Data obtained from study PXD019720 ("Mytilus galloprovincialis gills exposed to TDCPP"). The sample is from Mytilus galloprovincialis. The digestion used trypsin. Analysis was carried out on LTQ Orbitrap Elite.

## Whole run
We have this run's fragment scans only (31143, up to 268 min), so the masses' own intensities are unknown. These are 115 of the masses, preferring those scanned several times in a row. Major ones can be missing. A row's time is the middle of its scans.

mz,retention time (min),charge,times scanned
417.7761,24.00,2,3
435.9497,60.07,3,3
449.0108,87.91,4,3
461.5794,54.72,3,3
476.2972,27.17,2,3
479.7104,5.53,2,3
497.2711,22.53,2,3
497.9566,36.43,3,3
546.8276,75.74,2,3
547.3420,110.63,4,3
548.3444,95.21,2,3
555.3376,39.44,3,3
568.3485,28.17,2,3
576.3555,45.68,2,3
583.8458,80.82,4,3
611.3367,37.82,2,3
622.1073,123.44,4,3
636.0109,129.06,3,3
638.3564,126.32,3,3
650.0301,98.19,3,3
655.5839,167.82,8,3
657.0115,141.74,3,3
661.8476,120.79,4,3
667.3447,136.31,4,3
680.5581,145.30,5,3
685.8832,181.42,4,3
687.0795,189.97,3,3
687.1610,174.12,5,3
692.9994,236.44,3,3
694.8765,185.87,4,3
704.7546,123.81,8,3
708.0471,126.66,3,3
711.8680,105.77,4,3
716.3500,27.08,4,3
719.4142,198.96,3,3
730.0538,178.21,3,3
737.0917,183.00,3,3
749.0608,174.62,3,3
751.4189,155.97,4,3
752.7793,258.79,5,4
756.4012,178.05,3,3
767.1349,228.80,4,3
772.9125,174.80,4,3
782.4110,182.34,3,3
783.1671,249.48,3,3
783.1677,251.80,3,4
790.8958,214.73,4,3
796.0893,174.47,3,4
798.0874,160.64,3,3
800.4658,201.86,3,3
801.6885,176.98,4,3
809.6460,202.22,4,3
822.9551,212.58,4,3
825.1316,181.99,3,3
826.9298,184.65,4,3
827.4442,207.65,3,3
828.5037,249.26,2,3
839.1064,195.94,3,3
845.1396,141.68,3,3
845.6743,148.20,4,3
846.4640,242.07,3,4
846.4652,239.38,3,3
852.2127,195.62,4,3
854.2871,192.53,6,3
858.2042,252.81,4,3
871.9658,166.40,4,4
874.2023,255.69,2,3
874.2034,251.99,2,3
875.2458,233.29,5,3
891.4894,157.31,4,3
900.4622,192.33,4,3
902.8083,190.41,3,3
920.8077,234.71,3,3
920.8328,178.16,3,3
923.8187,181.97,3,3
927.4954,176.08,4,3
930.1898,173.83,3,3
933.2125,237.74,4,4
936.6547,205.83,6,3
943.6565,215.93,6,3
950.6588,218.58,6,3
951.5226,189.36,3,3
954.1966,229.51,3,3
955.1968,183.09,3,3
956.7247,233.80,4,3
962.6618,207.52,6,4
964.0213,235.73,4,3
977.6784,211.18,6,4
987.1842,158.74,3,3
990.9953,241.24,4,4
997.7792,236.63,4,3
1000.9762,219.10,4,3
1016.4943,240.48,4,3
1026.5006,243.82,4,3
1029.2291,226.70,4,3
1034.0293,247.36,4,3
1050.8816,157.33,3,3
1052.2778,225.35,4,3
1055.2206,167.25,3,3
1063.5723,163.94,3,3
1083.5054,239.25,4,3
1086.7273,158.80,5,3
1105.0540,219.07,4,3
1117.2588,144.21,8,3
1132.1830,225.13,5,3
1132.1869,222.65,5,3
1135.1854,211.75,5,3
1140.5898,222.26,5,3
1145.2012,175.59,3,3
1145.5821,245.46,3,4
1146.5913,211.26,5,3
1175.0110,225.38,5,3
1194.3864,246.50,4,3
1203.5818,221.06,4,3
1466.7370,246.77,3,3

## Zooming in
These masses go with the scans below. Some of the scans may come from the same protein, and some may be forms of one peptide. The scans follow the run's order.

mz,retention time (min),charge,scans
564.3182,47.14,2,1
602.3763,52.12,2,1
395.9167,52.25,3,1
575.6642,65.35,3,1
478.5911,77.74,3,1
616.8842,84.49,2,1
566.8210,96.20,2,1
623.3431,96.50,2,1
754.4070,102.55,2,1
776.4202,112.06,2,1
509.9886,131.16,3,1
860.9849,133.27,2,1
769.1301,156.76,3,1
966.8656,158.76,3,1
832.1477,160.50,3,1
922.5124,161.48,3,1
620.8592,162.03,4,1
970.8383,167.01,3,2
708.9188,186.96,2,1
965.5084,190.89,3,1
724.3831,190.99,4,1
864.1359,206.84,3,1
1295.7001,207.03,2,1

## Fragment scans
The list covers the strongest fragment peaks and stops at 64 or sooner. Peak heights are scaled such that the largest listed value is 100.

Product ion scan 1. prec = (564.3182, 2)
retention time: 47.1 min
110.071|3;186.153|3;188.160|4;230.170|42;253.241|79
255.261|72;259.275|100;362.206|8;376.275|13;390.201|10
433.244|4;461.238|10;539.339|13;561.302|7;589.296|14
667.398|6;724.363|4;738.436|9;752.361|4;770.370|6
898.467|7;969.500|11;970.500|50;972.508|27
Putative peptide: [Acetyl]-FIGTQYK[TMT6plex]
Certainty: 55%
Protein: Hephaestin (MGAL_10B080551, A0A8B6C9J6), if the peptide is right
Fragment matches:
ion	m/z
intact tag	230.170
y1	376.275
a4	433.244
b4	461.238
y2	539.339
a5	561.302
b5	589.296
y3	667.398
a6	724.363
b6	752.361

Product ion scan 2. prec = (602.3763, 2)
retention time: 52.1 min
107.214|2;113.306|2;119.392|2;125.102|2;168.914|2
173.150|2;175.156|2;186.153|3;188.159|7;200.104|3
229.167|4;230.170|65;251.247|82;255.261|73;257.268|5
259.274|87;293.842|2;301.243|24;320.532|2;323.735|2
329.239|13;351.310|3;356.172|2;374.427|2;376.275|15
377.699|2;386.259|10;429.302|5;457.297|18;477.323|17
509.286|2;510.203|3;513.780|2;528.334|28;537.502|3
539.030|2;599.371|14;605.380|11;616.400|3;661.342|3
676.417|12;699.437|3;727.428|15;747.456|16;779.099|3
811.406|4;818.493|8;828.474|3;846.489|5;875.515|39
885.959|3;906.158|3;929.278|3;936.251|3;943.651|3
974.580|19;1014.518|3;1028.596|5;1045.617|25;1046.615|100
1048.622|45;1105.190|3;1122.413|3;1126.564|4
Putative peptide: [TMT6plex]-VGAAAQTK[TMT6plex]
Certainty: 99%
Protein: ATP synthase subunit alpha (MGAL_10B056553, A0A8B6CRC1)
Fragment matches:
ion	m/z
int GAA	200.104
intact tag	230.170
a1	301.243
b1	329.239
y1	376.275
b2	386.259
a3	429.302
b3	457.297
y2	477.323
b4	528.334
b5	599.371
y3	605.380
y4	676.417
a6	699.437
b6	727.428
y5	747.456
y6	818.493
b7	828.474
y7	875.515

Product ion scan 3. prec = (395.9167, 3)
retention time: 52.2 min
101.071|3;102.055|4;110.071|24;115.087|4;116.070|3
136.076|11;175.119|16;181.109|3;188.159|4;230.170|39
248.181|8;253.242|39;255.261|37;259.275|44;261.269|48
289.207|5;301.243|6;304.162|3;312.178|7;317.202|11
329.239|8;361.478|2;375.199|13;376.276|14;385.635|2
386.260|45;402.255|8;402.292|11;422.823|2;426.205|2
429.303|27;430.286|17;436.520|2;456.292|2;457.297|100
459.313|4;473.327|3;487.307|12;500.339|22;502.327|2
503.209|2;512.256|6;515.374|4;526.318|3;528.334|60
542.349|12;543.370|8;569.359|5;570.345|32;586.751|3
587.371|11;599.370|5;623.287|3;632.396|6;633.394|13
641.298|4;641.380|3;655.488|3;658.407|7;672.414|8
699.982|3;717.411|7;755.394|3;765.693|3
Relative to scan 2, this peptide measures about 18.01 Da lighter. Recurring here: scan 2's b1, b2, b3, b4, b5 and y1. Shifted by that mass: scan 2's y2 to 459.313, y3 to 587.371, y4 to 658.407.
Putative peptide: [TMT6plex]-VGAAAQT[Dehydrated]K[TMT6plex]
Certainty: 90%
Protein: ATP synthase subunit alpha (MGAL_10B056553, A0A8B6CRC1)
Fragment matches:
ion	m/z
immonium Q	101.071
intact tag	230.170
a1	301.243
b1	329.239
y1	376.276
b2	386.260
a3	429.303
b3	457.297
y2	459.313
a4	500.339
b4	528.334
y3-H2O	569.359
y3-NH3	570.345
y3	587.371
b5	599.370
y4-NH3	641.380
y4	658.407

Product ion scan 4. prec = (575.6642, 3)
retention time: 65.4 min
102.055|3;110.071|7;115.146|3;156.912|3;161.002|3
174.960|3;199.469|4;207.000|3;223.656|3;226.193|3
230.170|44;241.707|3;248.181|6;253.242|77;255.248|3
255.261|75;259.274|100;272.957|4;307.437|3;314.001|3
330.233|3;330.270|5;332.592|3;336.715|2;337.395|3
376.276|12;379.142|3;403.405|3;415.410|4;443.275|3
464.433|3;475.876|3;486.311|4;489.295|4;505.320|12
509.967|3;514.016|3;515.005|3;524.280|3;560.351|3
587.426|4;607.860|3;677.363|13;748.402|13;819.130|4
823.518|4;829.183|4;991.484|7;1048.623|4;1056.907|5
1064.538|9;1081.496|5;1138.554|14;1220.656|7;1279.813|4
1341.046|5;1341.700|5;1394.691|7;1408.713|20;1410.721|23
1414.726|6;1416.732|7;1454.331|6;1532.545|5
Putative peptide: [TMT6plex]-K[TMT6plex]FNEAGDEK[TMT6plex]
Certainty: 90%
Protein: ATP synthase subunit alpha (MGAL_10B056553, A0A8B6CRC1)
Fragment matches:
ion	m/z
immonium E	102.055
intact tag	230.170
y1	376.276
b4²⁺	489.295
y2	505.320
b1	587.426
y4	677.363
y5	748.402
y7	991.484
b5	1048.623
y8	1138.554
b7	1220.656

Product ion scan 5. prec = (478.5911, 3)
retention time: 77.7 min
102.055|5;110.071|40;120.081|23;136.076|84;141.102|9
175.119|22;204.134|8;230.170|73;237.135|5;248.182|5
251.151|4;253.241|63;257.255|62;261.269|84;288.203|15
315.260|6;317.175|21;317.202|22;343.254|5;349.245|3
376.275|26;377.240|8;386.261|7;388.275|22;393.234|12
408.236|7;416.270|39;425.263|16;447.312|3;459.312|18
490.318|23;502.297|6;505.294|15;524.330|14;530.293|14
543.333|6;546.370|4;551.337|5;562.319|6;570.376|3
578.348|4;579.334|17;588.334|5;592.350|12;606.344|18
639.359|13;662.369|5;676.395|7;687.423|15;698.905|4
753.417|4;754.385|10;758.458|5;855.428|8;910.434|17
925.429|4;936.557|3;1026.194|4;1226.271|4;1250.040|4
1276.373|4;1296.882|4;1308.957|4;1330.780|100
Putative peptide: [TMT6plex]-SVYTDDVHLR
Certainty: 99%
Protein: Uncharacterized protein (MGAL_10B000692, A0A8B6E764)
Fragment matches:
ion	m/z
immonium H	110.071
immonium Y	136.076
y1	175.119
intact tag	230.170
y2	288.203
b1	317.202
a2	388.275
y3-NH3	408.236
b2	416.270
y3	425.263
y4	524.330
a3	551.337
b3	579.334
y5	639.359
b4-H2O	662.369
y6	754.385
y7	855.428
b6	910.434

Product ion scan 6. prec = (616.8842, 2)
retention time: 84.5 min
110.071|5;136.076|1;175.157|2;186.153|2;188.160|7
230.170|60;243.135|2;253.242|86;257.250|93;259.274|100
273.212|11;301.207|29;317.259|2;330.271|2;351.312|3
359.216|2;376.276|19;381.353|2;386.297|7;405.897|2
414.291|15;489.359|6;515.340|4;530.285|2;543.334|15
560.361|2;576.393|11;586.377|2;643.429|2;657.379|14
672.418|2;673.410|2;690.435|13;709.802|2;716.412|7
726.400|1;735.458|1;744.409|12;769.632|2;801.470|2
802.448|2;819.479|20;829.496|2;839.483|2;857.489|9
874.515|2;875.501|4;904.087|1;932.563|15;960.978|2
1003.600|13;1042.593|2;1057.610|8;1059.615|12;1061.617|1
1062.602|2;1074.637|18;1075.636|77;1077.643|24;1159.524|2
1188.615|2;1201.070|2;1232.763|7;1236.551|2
Putative peptide: [TMT6plex]-AIENSLK[TMT6plex]
Certainty: 99%
Protein: Multifunctional fusion protein (MGAL_10B087432, A0A8B6HF71)
Fragment matches:
ion	m/z
intact tag	230.170
a1	273.212
b1	301.207
y1	376.276
a2	386.297
b2	414.291
y2	489.359
a3	515.340
b3	543.334
y3	576.393
b4	657.379
y4-H2O	672.418
y4-NH3	673.410
y4	690.435
a5	716.412
b5-H2O	726.400
b5	744.409
y5-H2O	801.470
y5-NH3	802.448
y5	819.479
a6	829.496
b6-H2O	839.483
b6	857.489
y6	932.563
precursor	1232.763

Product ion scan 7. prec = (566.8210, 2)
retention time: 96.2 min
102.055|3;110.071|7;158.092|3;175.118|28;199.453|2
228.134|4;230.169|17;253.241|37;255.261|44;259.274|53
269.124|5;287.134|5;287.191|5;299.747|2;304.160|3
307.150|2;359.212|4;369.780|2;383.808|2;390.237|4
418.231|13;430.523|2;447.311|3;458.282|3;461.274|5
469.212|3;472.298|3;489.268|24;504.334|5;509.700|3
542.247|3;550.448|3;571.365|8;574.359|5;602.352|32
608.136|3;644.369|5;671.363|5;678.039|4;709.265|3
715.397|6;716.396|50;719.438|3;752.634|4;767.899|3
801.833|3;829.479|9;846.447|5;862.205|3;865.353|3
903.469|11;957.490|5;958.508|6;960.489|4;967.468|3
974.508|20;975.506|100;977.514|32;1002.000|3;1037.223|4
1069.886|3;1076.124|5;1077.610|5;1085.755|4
Putative peptide: [TMT6plex]-GMALNLER
Certainty: 99%
Protein: ATP synthase subunit alpha (MGAL_10B056553, A0A8B6CRC1)
Fragment matches:
ion	m/z
immonium E	102.055
y1-NH3	158.092
y1	175.118
intact tag	230.169
y2-NH3	287.134
b1	287.191
y2	304.160
a2	390.237
b2	418.231
a3	461.274
b3	489.268
a4	574.359
b4	602.352
y5	644.369
b5	716.396
b6	829.479
y7	846.447

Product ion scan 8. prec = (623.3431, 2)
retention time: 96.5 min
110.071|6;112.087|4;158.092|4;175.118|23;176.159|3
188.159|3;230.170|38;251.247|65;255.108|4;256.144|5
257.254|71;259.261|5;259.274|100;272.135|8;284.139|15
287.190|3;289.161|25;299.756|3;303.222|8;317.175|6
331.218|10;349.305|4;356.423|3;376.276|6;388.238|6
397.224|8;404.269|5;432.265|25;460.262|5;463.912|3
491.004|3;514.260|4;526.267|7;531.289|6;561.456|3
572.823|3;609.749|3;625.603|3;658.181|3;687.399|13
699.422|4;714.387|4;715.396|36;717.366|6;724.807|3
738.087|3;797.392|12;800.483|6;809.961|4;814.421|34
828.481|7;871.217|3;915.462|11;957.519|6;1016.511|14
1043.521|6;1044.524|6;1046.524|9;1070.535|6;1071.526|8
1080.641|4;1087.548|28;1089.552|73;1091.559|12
Putative peptide: [TMT6plex]-TTPWLENR
Certainty: 99%
Protein: Actinin alpha (MGAL_10B074205, A0A8B6H3U1)
Fragment matches:
ion	m/z
immonium R-NH3	112.087
y1-NH3	158.092
y1	175.118
intact tag	230.170
y2-NH3	272.135
y2	289.161
a1	303.222
b1	331.218
int PWL	397.224
a2	404.269
b2	432.265
y4-NH3	514.260
int PWLE	526.267
y4	531.289
a4	687.399
b4	715.396
y5	717.366
y6-NH3	797.392
a5	800.483
y6	814.421
b5	828.481
y7	915.462
b6	957.519

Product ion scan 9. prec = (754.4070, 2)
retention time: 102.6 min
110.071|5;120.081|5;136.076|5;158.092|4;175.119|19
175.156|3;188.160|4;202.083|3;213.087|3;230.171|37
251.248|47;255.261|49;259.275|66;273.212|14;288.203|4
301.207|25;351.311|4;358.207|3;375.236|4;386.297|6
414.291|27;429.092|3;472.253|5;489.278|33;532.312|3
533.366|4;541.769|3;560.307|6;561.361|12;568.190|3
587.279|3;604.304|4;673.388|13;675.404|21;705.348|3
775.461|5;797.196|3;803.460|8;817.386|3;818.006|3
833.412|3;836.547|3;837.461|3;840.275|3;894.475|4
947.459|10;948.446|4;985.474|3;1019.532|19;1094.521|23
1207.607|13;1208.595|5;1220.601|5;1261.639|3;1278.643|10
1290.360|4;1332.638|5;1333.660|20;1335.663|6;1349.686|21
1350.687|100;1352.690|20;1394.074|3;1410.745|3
Putative peptide: [TMT6plex]-ALFNQTDNSIR
Certainty: 99%
Protein: Uncharacterized protein (MGAL_10B000692, A0A8B6E764)
Fragment matches:
ion	m/z
immonium F	120.081
y1-NH3	158.092
y1	175.119
intact tag	230.171
a1	273.212
y2	288.203
b1	301.207
y3-NH3	358.207
y3	375.236
a2	386.297
b2	414.291
y4-NH3	472.253
y4	489.278
a3	533.366
b3	561.361
y5-NH3	587.279
y5	604.304
b4	675.404
y6	705.348
a5	775.461
b5	803.460
y7	833.412
y8	947.459
b7	1019.532
y9	1094.521
y10	1207.607
b9	1220.601

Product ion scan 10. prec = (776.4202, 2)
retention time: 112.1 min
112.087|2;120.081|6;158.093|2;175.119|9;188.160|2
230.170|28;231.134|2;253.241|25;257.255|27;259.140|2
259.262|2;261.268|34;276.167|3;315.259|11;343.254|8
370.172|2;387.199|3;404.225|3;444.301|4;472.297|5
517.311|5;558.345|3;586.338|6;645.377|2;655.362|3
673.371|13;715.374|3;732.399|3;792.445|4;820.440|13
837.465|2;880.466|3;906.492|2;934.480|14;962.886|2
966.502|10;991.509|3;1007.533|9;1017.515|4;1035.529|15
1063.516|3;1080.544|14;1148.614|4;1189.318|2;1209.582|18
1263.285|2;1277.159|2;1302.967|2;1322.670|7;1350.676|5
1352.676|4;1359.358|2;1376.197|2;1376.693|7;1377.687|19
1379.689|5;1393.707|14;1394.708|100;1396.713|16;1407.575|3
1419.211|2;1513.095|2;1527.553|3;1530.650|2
Putative peptide: [TMT6plex]-LENSFNTLQTR
Certainty: 99%
Protein: Actinin alpha (MGAL_10B074205, A0A8B6H3U1)
Fragment matches:
ion	m/z
immonium R-NH3	112.087
immonium F	120.081
y1-NH3	158.093
y1	175.119
intact tag	230.170
y2-NH3	259.140
y2	276.167
a1	315.259
b1	343.254
y3-NH3	387.199
y3	404.225
a2	444.301
b2	472.297
y4	517.311
a3	558.345
b3	586.338
a4	645.377
b4-H2O	655.362
b4	673.371
y6-NH3	715.374
y6	732.399
a5	792.445
b5	820.440
a6	906.492
b6	934.480
y8	966.502
a7	1007.533
b7-H2O	1017.515
b7	1035.529
y9-NH3	1063.516
y9	1080.544
b8	1148.614
y10	1209.582

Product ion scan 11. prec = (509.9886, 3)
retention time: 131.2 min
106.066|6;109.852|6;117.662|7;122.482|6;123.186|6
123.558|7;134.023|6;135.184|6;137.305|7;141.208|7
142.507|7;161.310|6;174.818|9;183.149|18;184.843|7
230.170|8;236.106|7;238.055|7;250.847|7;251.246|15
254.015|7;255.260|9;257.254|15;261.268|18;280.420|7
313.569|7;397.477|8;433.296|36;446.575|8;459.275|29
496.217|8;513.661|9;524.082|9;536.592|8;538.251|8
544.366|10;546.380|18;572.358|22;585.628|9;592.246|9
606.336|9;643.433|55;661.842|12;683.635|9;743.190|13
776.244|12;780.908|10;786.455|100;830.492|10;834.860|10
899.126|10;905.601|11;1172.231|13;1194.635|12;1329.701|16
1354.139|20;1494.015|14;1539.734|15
Putative peptide: [TMT6plex]-TGAIVDVPIGK[TMT6plex]
Certainty: 99%
Protein: ATP synthase subunit alpha (MGAL_10B056553, A0A8B6CRC1)
Fragment matches:
ion	m/z
intact tag	230.170
y2	433.296
b3	459.275
a4	544.366
y3	546.380
b4	572.358
y4	643.433
b6	786.455

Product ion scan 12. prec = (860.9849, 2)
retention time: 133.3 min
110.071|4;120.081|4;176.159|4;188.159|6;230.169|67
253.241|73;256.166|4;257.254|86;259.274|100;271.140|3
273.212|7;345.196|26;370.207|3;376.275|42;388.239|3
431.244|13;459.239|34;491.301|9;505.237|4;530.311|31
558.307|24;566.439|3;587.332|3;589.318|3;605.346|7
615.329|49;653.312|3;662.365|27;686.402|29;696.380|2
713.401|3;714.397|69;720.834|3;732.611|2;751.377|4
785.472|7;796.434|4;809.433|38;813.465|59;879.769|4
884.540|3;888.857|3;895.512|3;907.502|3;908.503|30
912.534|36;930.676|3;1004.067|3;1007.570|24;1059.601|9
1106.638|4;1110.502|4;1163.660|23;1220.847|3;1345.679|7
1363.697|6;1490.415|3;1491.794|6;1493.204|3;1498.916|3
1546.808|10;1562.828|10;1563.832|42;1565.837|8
Putative peptide: [TMT6plex]-DNVGVVVFGNDK[TMT6plex]
Certainty: 99%
Protein: ATP synthase subunit alpha (MGAL_10B056553, A0A8B6CRC1)
Fragment matches:
ion	m/z
immonium F	120.081
intact tag	230.169
int VGV	256.166
int NVG	271.140
b1	345.196
int NVGV	370.207
y1	376.275
a2	431.244
b2	459.239
y2	491.301
a3	530.311
b3	558.307
y3-H2O	587.332
y3	605.346
b4	615.329
y4	662.365
a5	686.402
b5-H2O	696.380
b5	714.397
a6	785.472
b6-NH3	796.434
y5	809.433
b6	813.465
a7	884.540
b7-NH3	895.512
y6	908.503
b7	912.534
y7	1007.570
b8	1059.601
y8	1106.638
y9	1163.660

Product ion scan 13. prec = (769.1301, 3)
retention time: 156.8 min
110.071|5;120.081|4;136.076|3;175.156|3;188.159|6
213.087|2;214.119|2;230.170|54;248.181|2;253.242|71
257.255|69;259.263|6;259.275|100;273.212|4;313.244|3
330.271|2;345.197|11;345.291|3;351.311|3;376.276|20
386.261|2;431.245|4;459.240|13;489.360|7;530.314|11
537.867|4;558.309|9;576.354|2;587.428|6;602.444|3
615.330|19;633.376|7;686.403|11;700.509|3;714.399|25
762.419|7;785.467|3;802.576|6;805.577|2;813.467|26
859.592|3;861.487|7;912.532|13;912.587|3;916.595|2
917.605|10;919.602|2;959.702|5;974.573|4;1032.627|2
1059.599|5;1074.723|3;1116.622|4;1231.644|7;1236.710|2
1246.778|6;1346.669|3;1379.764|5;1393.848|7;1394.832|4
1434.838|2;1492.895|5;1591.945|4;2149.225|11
Against scan 12, this peptide measures about 584.41 Da heavier. Recurring here: that scan's b2, b3, b4, b5, b6, b7, b8 and y1. Moved by the same mass: scan 12's y4 to 1246.778 (y7 here), y5 to 1393.848 (y8 here).
Putative peptide: [TMT6plex]-DNVGVVVFGN[Deamidated]DK[TMT6plex]LIK[TMT6plex]
Certainty: 99%
Protein: ATP synthase subunit alpha (MGAL_10B056553, A0A8B6CRC1)
Fragment matches:
ion	m/z
immonium F	120.081
intact tag	230.170
b1	345.197
y1	376.276
a2	431.245
b2	459.240
y2	489.360
a3	530.314
y5²⁺	537.867
b3	558.309
y3	602.444
b4	615.330
a5	686.403
b5	714.399
a6	785.467
b6	813.467
b7	912.532
y4	959.702
b8	1059.599
y5	1074.723
b9	1116.622
b10	1231.644
y7	1246.778
b11	1346.669
y8	1393.848

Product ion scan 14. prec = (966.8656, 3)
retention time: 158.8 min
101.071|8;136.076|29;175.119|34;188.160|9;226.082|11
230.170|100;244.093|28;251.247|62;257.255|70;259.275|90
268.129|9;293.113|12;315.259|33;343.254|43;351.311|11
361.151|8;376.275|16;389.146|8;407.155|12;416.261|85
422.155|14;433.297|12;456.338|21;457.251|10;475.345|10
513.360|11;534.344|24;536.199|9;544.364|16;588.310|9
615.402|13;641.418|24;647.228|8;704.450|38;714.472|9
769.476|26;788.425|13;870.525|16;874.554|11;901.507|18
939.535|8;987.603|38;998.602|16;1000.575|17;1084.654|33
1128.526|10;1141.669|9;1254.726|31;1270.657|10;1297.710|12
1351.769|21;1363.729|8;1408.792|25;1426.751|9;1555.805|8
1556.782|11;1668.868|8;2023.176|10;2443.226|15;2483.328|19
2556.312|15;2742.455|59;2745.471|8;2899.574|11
Putative peptide: [TMT6plex]-ILGQQTQTNLEETGRVLSIGDGIAR
Certainty: 99%
Protein: ATP synthase subunit alpha (MGAL_10B056553, A0A8B6CRC1)
Fragment matches:
ion	m/z
immonium Q	101.071
y1	175.119
intact tag	230.170
a1	315.259
b1	343.254
y4	416.261
b2	456.338
b3	513.360
y6	588.310
b4	641.418
b5	769.476
y8	788.425
b6	870.525
y9	901.507
y10	1000.575
y13-NH3	1297.710
y14-NH3	1426.751
y15-NH3	1555.805
b13-NH3	1668.868
b21	2483.328

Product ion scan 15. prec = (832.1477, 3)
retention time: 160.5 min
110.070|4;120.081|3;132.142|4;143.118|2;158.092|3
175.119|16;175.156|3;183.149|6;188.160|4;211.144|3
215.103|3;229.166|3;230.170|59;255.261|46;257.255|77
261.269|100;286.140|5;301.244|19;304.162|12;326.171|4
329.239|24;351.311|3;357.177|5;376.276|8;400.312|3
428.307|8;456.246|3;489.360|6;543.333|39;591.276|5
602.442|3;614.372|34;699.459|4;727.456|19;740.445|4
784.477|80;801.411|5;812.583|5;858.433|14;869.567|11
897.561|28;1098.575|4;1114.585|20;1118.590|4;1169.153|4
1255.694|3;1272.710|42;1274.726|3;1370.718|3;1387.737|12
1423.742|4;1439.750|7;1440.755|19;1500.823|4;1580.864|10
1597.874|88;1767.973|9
Putative peptide: unassigned

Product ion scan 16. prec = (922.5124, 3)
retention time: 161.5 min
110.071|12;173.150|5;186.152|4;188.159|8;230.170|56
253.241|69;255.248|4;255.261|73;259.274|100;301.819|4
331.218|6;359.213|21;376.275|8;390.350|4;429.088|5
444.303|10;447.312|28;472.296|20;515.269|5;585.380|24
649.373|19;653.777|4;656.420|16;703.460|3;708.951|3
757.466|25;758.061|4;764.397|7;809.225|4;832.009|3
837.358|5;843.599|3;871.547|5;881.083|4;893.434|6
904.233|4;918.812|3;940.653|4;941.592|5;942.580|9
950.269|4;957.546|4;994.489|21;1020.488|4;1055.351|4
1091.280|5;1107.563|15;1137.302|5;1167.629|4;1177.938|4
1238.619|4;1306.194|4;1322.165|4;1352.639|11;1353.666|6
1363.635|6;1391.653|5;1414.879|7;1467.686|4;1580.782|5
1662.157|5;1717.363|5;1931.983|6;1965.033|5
Putative peptide: [TMT6plex]-ELLATIAK[TMT6plex]DNMITEDSDAK[TMT6plex]
Certainty: 99%
Protein: ATP synthase subunit alpha (MGAL_10B056553, A0A8B6CRC1)
Fragment matches:
ion	m/z
intact tag	230.170
a1	331.218
b1	359.213
y1	376.275
a2	444.303
y2	447.312
b2	472.296
b3	585.380
y4	649.373
b4	656.420
b5	757.466
y5	764.397
y6	893.434
b7	941.592
y7	994.489
y8	1107.563
y9	1238.619
y10	1352.639
y11	1467.686

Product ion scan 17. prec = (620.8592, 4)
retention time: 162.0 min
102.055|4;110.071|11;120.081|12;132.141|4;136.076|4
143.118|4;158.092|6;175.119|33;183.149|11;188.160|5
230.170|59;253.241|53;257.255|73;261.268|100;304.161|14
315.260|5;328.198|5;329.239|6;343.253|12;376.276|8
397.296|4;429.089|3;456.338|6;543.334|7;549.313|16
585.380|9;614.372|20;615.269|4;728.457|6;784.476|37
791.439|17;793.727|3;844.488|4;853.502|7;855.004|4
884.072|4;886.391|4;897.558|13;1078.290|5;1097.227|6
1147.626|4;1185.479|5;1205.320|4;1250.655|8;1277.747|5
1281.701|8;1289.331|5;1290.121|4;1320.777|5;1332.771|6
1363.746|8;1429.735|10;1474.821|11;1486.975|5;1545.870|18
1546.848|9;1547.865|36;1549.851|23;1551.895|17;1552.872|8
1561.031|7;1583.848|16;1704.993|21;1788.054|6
Putative peptide: [TMT6plex]-VVDALGIPIDGK[TMT6plex]GPLGTDER
Certainty: 90%
Protein: ATP synthase subunit alpha (MGAL_10B056553, A0A8B6CRC1)
Fragment matches:
ion	m/z
immonium E	102.055
y1-NH3	158.092
y1	175.119
intact tag	230.170
y2	304.161
b1	329.239
b3	543.334
b4	614.372
b6	784.476
b7	897.558
y13	1583.848

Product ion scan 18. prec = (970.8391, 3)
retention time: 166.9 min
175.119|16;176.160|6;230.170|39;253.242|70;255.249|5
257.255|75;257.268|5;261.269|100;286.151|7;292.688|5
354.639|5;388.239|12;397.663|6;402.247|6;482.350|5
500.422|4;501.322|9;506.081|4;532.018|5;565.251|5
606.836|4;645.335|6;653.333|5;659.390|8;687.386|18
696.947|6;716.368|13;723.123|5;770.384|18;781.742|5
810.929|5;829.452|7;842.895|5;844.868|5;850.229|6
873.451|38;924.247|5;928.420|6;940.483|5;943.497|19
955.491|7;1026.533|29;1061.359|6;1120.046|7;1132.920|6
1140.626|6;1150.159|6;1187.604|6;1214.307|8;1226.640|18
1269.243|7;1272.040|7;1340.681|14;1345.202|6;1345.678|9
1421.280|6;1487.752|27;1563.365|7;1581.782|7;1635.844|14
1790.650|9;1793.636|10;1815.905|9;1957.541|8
Putative peptide: [TMT6plex]-GTLGEADK[TMT6plex]EFNSIM[Oxidation]NLANEVQR
Certainty: 99%
Protein: Actinin alpha (MGAL_10B074205, A0A8B6H3U1)
Fragment matches:
ion	m/z
y1	175.119
intact tag	230.170
y2-NH3	286.151
b2	388.239
y3	402.247
b3	501.322
y5	645.335
a5	659.390
b5	687.386
y6	716.368
b11²⁺	810.929
y7	829.452
b7	873.451
y8	943.497
y9-CH4SO	1026.533
y11-CH4SO	1226.640
y13-CH4SO	1487.752

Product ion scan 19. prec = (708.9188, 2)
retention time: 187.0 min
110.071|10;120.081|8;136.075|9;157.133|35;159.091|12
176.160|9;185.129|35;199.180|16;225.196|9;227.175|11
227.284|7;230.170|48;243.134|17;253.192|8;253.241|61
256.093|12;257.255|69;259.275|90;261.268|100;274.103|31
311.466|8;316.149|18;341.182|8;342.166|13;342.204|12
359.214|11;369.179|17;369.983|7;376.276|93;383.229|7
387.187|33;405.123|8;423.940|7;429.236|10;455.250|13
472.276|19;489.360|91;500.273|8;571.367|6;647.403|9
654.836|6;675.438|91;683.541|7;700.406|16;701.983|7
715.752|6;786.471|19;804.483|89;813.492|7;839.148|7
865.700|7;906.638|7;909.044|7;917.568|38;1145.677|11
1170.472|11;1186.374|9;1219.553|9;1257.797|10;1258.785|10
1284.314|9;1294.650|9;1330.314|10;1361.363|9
Putative peptide: LASDLLEWIK[TMT6plex]
Certainty: 99%
Protein: Actinin alpha (MGAL_10B074205, A0A8B6H3U1)
Fragment matches:
ion	m/z
a2	157.133
immonium W	159.091
b2	185.129
int LL-CO	199.180
int LL	227.175
intact tag	230.170
int LE	243.134
int ASD-H2O	256.093
int ASD	274.103
int SDL	316.149
int DLL	342.204
b4-H2O	369.179
y1	376.276
b4	387.187
int SDLL	429.236
a5	472.276
y2	489.360
b5	500.273
y3	675.438
precursor-NH3²⁺	700.406
y4-H2O	786.471
y4	804.483
y5	917.568
y7	1145.677

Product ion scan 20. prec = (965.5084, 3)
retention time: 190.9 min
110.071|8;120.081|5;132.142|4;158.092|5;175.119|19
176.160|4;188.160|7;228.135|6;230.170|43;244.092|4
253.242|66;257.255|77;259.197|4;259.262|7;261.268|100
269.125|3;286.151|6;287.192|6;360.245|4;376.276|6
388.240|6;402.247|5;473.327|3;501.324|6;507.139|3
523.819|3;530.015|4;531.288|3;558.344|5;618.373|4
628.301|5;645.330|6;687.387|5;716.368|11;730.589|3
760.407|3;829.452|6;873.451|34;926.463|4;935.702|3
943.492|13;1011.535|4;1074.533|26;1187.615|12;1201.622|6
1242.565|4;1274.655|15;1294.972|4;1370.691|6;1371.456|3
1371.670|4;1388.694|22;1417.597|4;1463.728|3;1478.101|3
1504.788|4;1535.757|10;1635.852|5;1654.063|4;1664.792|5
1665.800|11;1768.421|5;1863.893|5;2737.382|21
Relative to scan 18, this peptide measures about 15.99 Da lighter. The peaks in common include that scan's b5, b7, y1, y3, y5, y6, y7 and y8.
Putative peptide: [TMT6plex]-GTLGEADK[TMT6plex]EFNSIMNLANEVQR
Certainty: 99%
Protein: Actinin alpha (MGAL_10B074205, A0A8B6H3U1)
Fragment matches:
ion	m/z
immonium F	120.081
y1-NH3	158.092
y1	175.119
intact tag	230.170
a1	259.197
y2-NH3	286.151
b1	287.192
a2	360.245
b2	388.240
y3	402.247
a3	473.327
b3	501.324
y4	531.288
b4	558.344
y5-NH3	628.301
y5	645.330
b5	687.387
y6	716.368
y7	829.452
b7	873.451
y8-NH3	926.463
y8	943.492
y15²⁺	1011.535
y9	1074.533
y10	1187.615
y11	1274.655
y12-H2O	1370.691
y12-NH3	1371.670
y12	1388.694
y13	1535.757
y14	1664.792

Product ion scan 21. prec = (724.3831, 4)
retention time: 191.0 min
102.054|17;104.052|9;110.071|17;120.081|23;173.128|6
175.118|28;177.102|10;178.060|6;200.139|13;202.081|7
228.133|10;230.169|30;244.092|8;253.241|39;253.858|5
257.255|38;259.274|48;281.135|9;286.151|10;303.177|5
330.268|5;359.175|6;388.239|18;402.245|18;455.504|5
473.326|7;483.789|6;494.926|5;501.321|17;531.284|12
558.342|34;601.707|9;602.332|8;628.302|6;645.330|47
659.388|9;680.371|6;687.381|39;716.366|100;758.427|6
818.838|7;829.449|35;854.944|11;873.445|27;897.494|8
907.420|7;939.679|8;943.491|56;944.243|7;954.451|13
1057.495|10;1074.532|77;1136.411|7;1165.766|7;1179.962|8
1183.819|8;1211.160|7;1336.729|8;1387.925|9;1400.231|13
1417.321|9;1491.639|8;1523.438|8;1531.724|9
The same neutral mass as scan 20, in a different charge state and at about the same time. Recurring here: scan 20's y1, y3, y4, y5, y6, y7, y8 and y9.
Putative peptide: [TMT6plex]-GTLGEADK[TMT6plex]EFNSIMNLANEVQR
Certainty: 99%
Protein: Actinin alpha (MGAL_10B074205, A0A8B6H3U1)
Fragment matches:
ion	m/z
immonium E	102.054
immonium M	104.052
immonium F	120.081
y1	175.118
int NL-CO	200.139
int NS	202.081
int NL	228.133
intact tag	230.169
int NE	244.092
y2-NH3	286.151
y2	303.177
int IMN	359.175
b2	388.239
y3	402.245
a3	473.326
b3	501.321
y4	531.284
b4	558.342
int DK[TMT6plex]E	602.332
y5-NH3	628.302
y5	645.330
a5	659.388
b9²⁺	680.371
b5	687.381
y6	716.366
b6	758.427
y7	829.449
b7	873.445
y8	943.491
y9-NH3	1057.495
y9	1074.532

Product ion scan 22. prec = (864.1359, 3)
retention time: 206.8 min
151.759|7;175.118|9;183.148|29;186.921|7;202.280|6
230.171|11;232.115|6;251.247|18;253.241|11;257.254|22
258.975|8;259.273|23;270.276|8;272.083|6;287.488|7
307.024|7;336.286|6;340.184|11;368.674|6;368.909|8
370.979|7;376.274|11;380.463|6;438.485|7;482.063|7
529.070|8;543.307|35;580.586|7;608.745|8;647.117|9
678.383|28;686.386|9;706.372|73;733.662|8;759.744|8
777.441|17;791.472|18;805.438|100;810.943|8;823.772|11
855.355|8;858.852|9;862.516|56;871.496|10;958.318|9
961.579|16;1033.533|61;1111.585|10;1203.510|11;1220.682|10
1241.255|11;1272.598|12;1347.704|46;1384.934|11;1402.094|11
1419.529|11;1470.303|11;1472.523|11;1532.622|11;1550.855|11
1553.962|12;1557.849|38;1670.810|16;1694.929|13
Putative peptide: [TMT6plex]-QGQYVPMPIEEQVAIIYAGVR
Certainty: 99%
Protein: ATP synthase subunit alpha (MGAL_10B056553, A0A8B6CRC1)
Fragment matches:
ion	m/z
y1	175.118
intact tag	230.171
int PIE	340.184
b3	543.307
y6	678.383
b4	706.372
a5	777.441
y7	791.472
b5	805.438
y8	862.516
y9	961.579
b7	1033.533
y12	1347.704
y14	1557.849

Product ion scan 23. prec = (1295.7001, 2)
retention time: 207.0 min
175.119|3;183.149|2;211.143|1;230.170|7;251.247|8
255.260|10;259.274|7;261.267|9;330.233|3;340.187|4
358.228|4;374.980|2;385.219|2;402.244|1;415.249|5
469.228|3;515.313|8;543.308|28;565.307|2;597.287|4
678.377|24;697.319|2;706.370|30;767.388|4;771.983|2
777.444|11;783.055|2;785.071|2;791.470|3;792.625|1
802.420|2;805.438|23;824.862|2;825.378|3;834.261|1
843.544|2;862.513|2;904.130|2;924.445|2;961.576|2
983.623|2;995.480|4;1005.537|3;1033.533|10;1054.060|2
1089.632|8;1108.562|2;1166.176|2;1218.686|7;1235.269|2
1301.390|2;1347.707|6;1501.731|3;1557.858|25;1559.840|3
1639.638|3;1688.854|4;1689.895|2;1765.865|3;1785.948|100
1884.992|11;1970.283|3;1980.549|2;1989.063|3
Same neutral mass as scan 22, in a different charge state and at about the same time. Shared peaks include scan 22's b5, b7, y1, y7, y8, y9, y12 and y14.
Putative peptide: [TMT6plex]-QGQYVPMPIEEQVAIIYAGVR
Certainty: 99%
Protein: ATP synthase subunit alpha (MGAL_10B056553, A0A8B6CRC1)
Fragment matches:
ion	m/z
y1	175.119
int PI-CO	183.149
int PI	211.143
intact tag	230.170
a1	330.233
int PIE	340.187
b1	358.228
y4-NH3	385.219
y4	402.244
b2	415.249
int PIEE	469.228
a3	515.313
b3	543.308
y5	565.307
int PIEEQ	597.287
a4	678.377
int PMPIEE	697.319
b4	706.370
a5	777.444
y7	791.470
b5	805.438
y8	862.513
y9	961.576
a7	1005.537
b7	1033.533
y10	1089.632
y20-NH3²⁺	1108.562
y11	1218.686
y12	1347.707
b11	1501.731
y14	1557.858
y16	1785.948
y17	1884.992

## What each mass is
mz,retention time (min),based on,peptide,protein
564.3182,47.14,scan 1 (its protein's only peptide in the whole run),[Acetyl]-FIGTQYK[TMT6plex] (uncertain),"Hephaestin (A0A8B6C9J6), if the peptide is right (rests on one peptide)"
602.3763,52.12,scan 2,[TMT6plex]-VGAAAQTK[TMT6plex],ATP synthase subunit alpha (A0A8B6CRC1)
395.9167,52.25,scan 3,[TMT6plex]-VGAAAQT[Dehydrated]K[TMT6plex],ATP synthase subunit alpha (A0A8B6CRC1)
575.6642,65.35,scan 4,[TMT6plex]-K[TMT6plex]FNEAGDEK[TMT6plex],ATP synthase subunit alpha (A0A8B6CRC1)
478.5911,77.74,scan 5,[TMT6plex]-SVYTDDVHLR,Uncharacterized protein (A0A8B6E764)
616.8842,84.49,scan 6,[TMT6plex]-AIENSLK[TMT6plex],Multifunctional fusion protein (A0A8B6HF71)
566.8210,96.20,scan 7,[TMT6plex]-GMALNLER,ATP synthase subunit alpha (A0A8B6CRC1)
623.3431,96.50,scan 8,[TMT6plex]-TTPWLENR,Actinin alpha (A0A8B6H3U1)
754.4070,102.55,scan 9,[TMT6plex]-ALFNQTDNSIR,Uncharacterized protein (A0A8B6E764)
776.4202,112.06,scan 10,[TMT6plex]-LENSFNTLQTR,Actinin alpha (A0A8B6H3U1)
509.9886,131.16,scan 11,[TMT6plex]-TGAIVDVPIGK[TMT6plex],ATP synthase subunit alpha (A0A8B6CRC1)
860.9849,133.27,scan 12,[TMT6plex]-DNVGVVVFGNDK[TMT6plex],ATP synthase subunit alpha (A0A8B6CRC1)
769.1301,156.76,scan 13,[TMT6plex]-DNVGVVVFGN[Deamidated]DK[TMT6plex]LIK[TMT6plex],ATP synthase subunit alpha (A0A8B6CRC1)
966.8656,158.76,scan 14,[TMT6plex]-ILGQQTQTNLEETGRVLSIGDGIAR,ATP synthase subunit alpha (A0A8B6CRC1)
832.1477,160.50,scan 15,unlabelled,-
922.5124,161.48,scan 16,[TMT6plex]-ELLATIAK[TMT6plex]DNMITEDSDAK[TMT6plex],ATP synthase subunit alpha (A0A8B6CRC1)
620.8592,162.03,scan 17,[TMT6plex]-VVDALGIPIDGK[TMT6plex]GPLGTDER,ATP synthase subunit alpha (A0A8B6CRC1)
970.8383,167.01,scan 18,[TMT6plex]-GTLGEADK[TMT6plex]EFNSIM[Oxidation]NLANEVQR,Actinin alpha (A0A8B6H3U1)
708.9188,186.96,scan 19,LASDLLEWIK[TMT6plex],Actinin alpha (A0A8B6H3U1)
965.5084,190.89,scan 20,[TMT6plex]-GTLGEADK[TMT6plex]EFNSIMNLANEVQR,Actinin alpha (A0A8B6H3U1)
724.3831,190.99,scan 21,[TMT6plex]-GTLGEADK[TMT6plex]EFNSIMNLANEVQR,Actinin alpha (A0A8B6H3U1)
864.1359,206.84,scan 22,[TMT6plex]-QGQYVPMPIEEQVAIIYAGVR,ATP synthase subunit alpha (A0A8B6CRC1)
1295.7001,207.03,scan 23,[TMT6plex]-QGQYVPMPIEEQVAIIYAGVR,ATP synthase subunit alpha (A0A8B6CRC1)

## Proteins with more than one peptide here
- Scans 2, 3, 4, 7, 11, 12, 13, 14, 16, 17, 22 and 23: 10 peptides of ATP synthase subunit alpha (MGAL_10B056553, A0A8B6CRC1). These scans cover residues 57-81, 102-124, 132-142, 148-167, 229-237, 415-422, 471-491 and 519-537 of its 551 residues.
- Scans 5 and 9: 2 peptides of Uncharacterized protein (MGAL_10B000692, A0A8B6E764). These scans cover residues 98-108 and 307-316 of its 361 residues.
- Scans 8, 10, 18, 19, 20 and 21: 4 peptides of Actinin alpha (MGAL_10B074205, A0A8B6H3U1). These scans cover residues 92-101, 103-110, 144-154 and 366-387 of its 701 residues.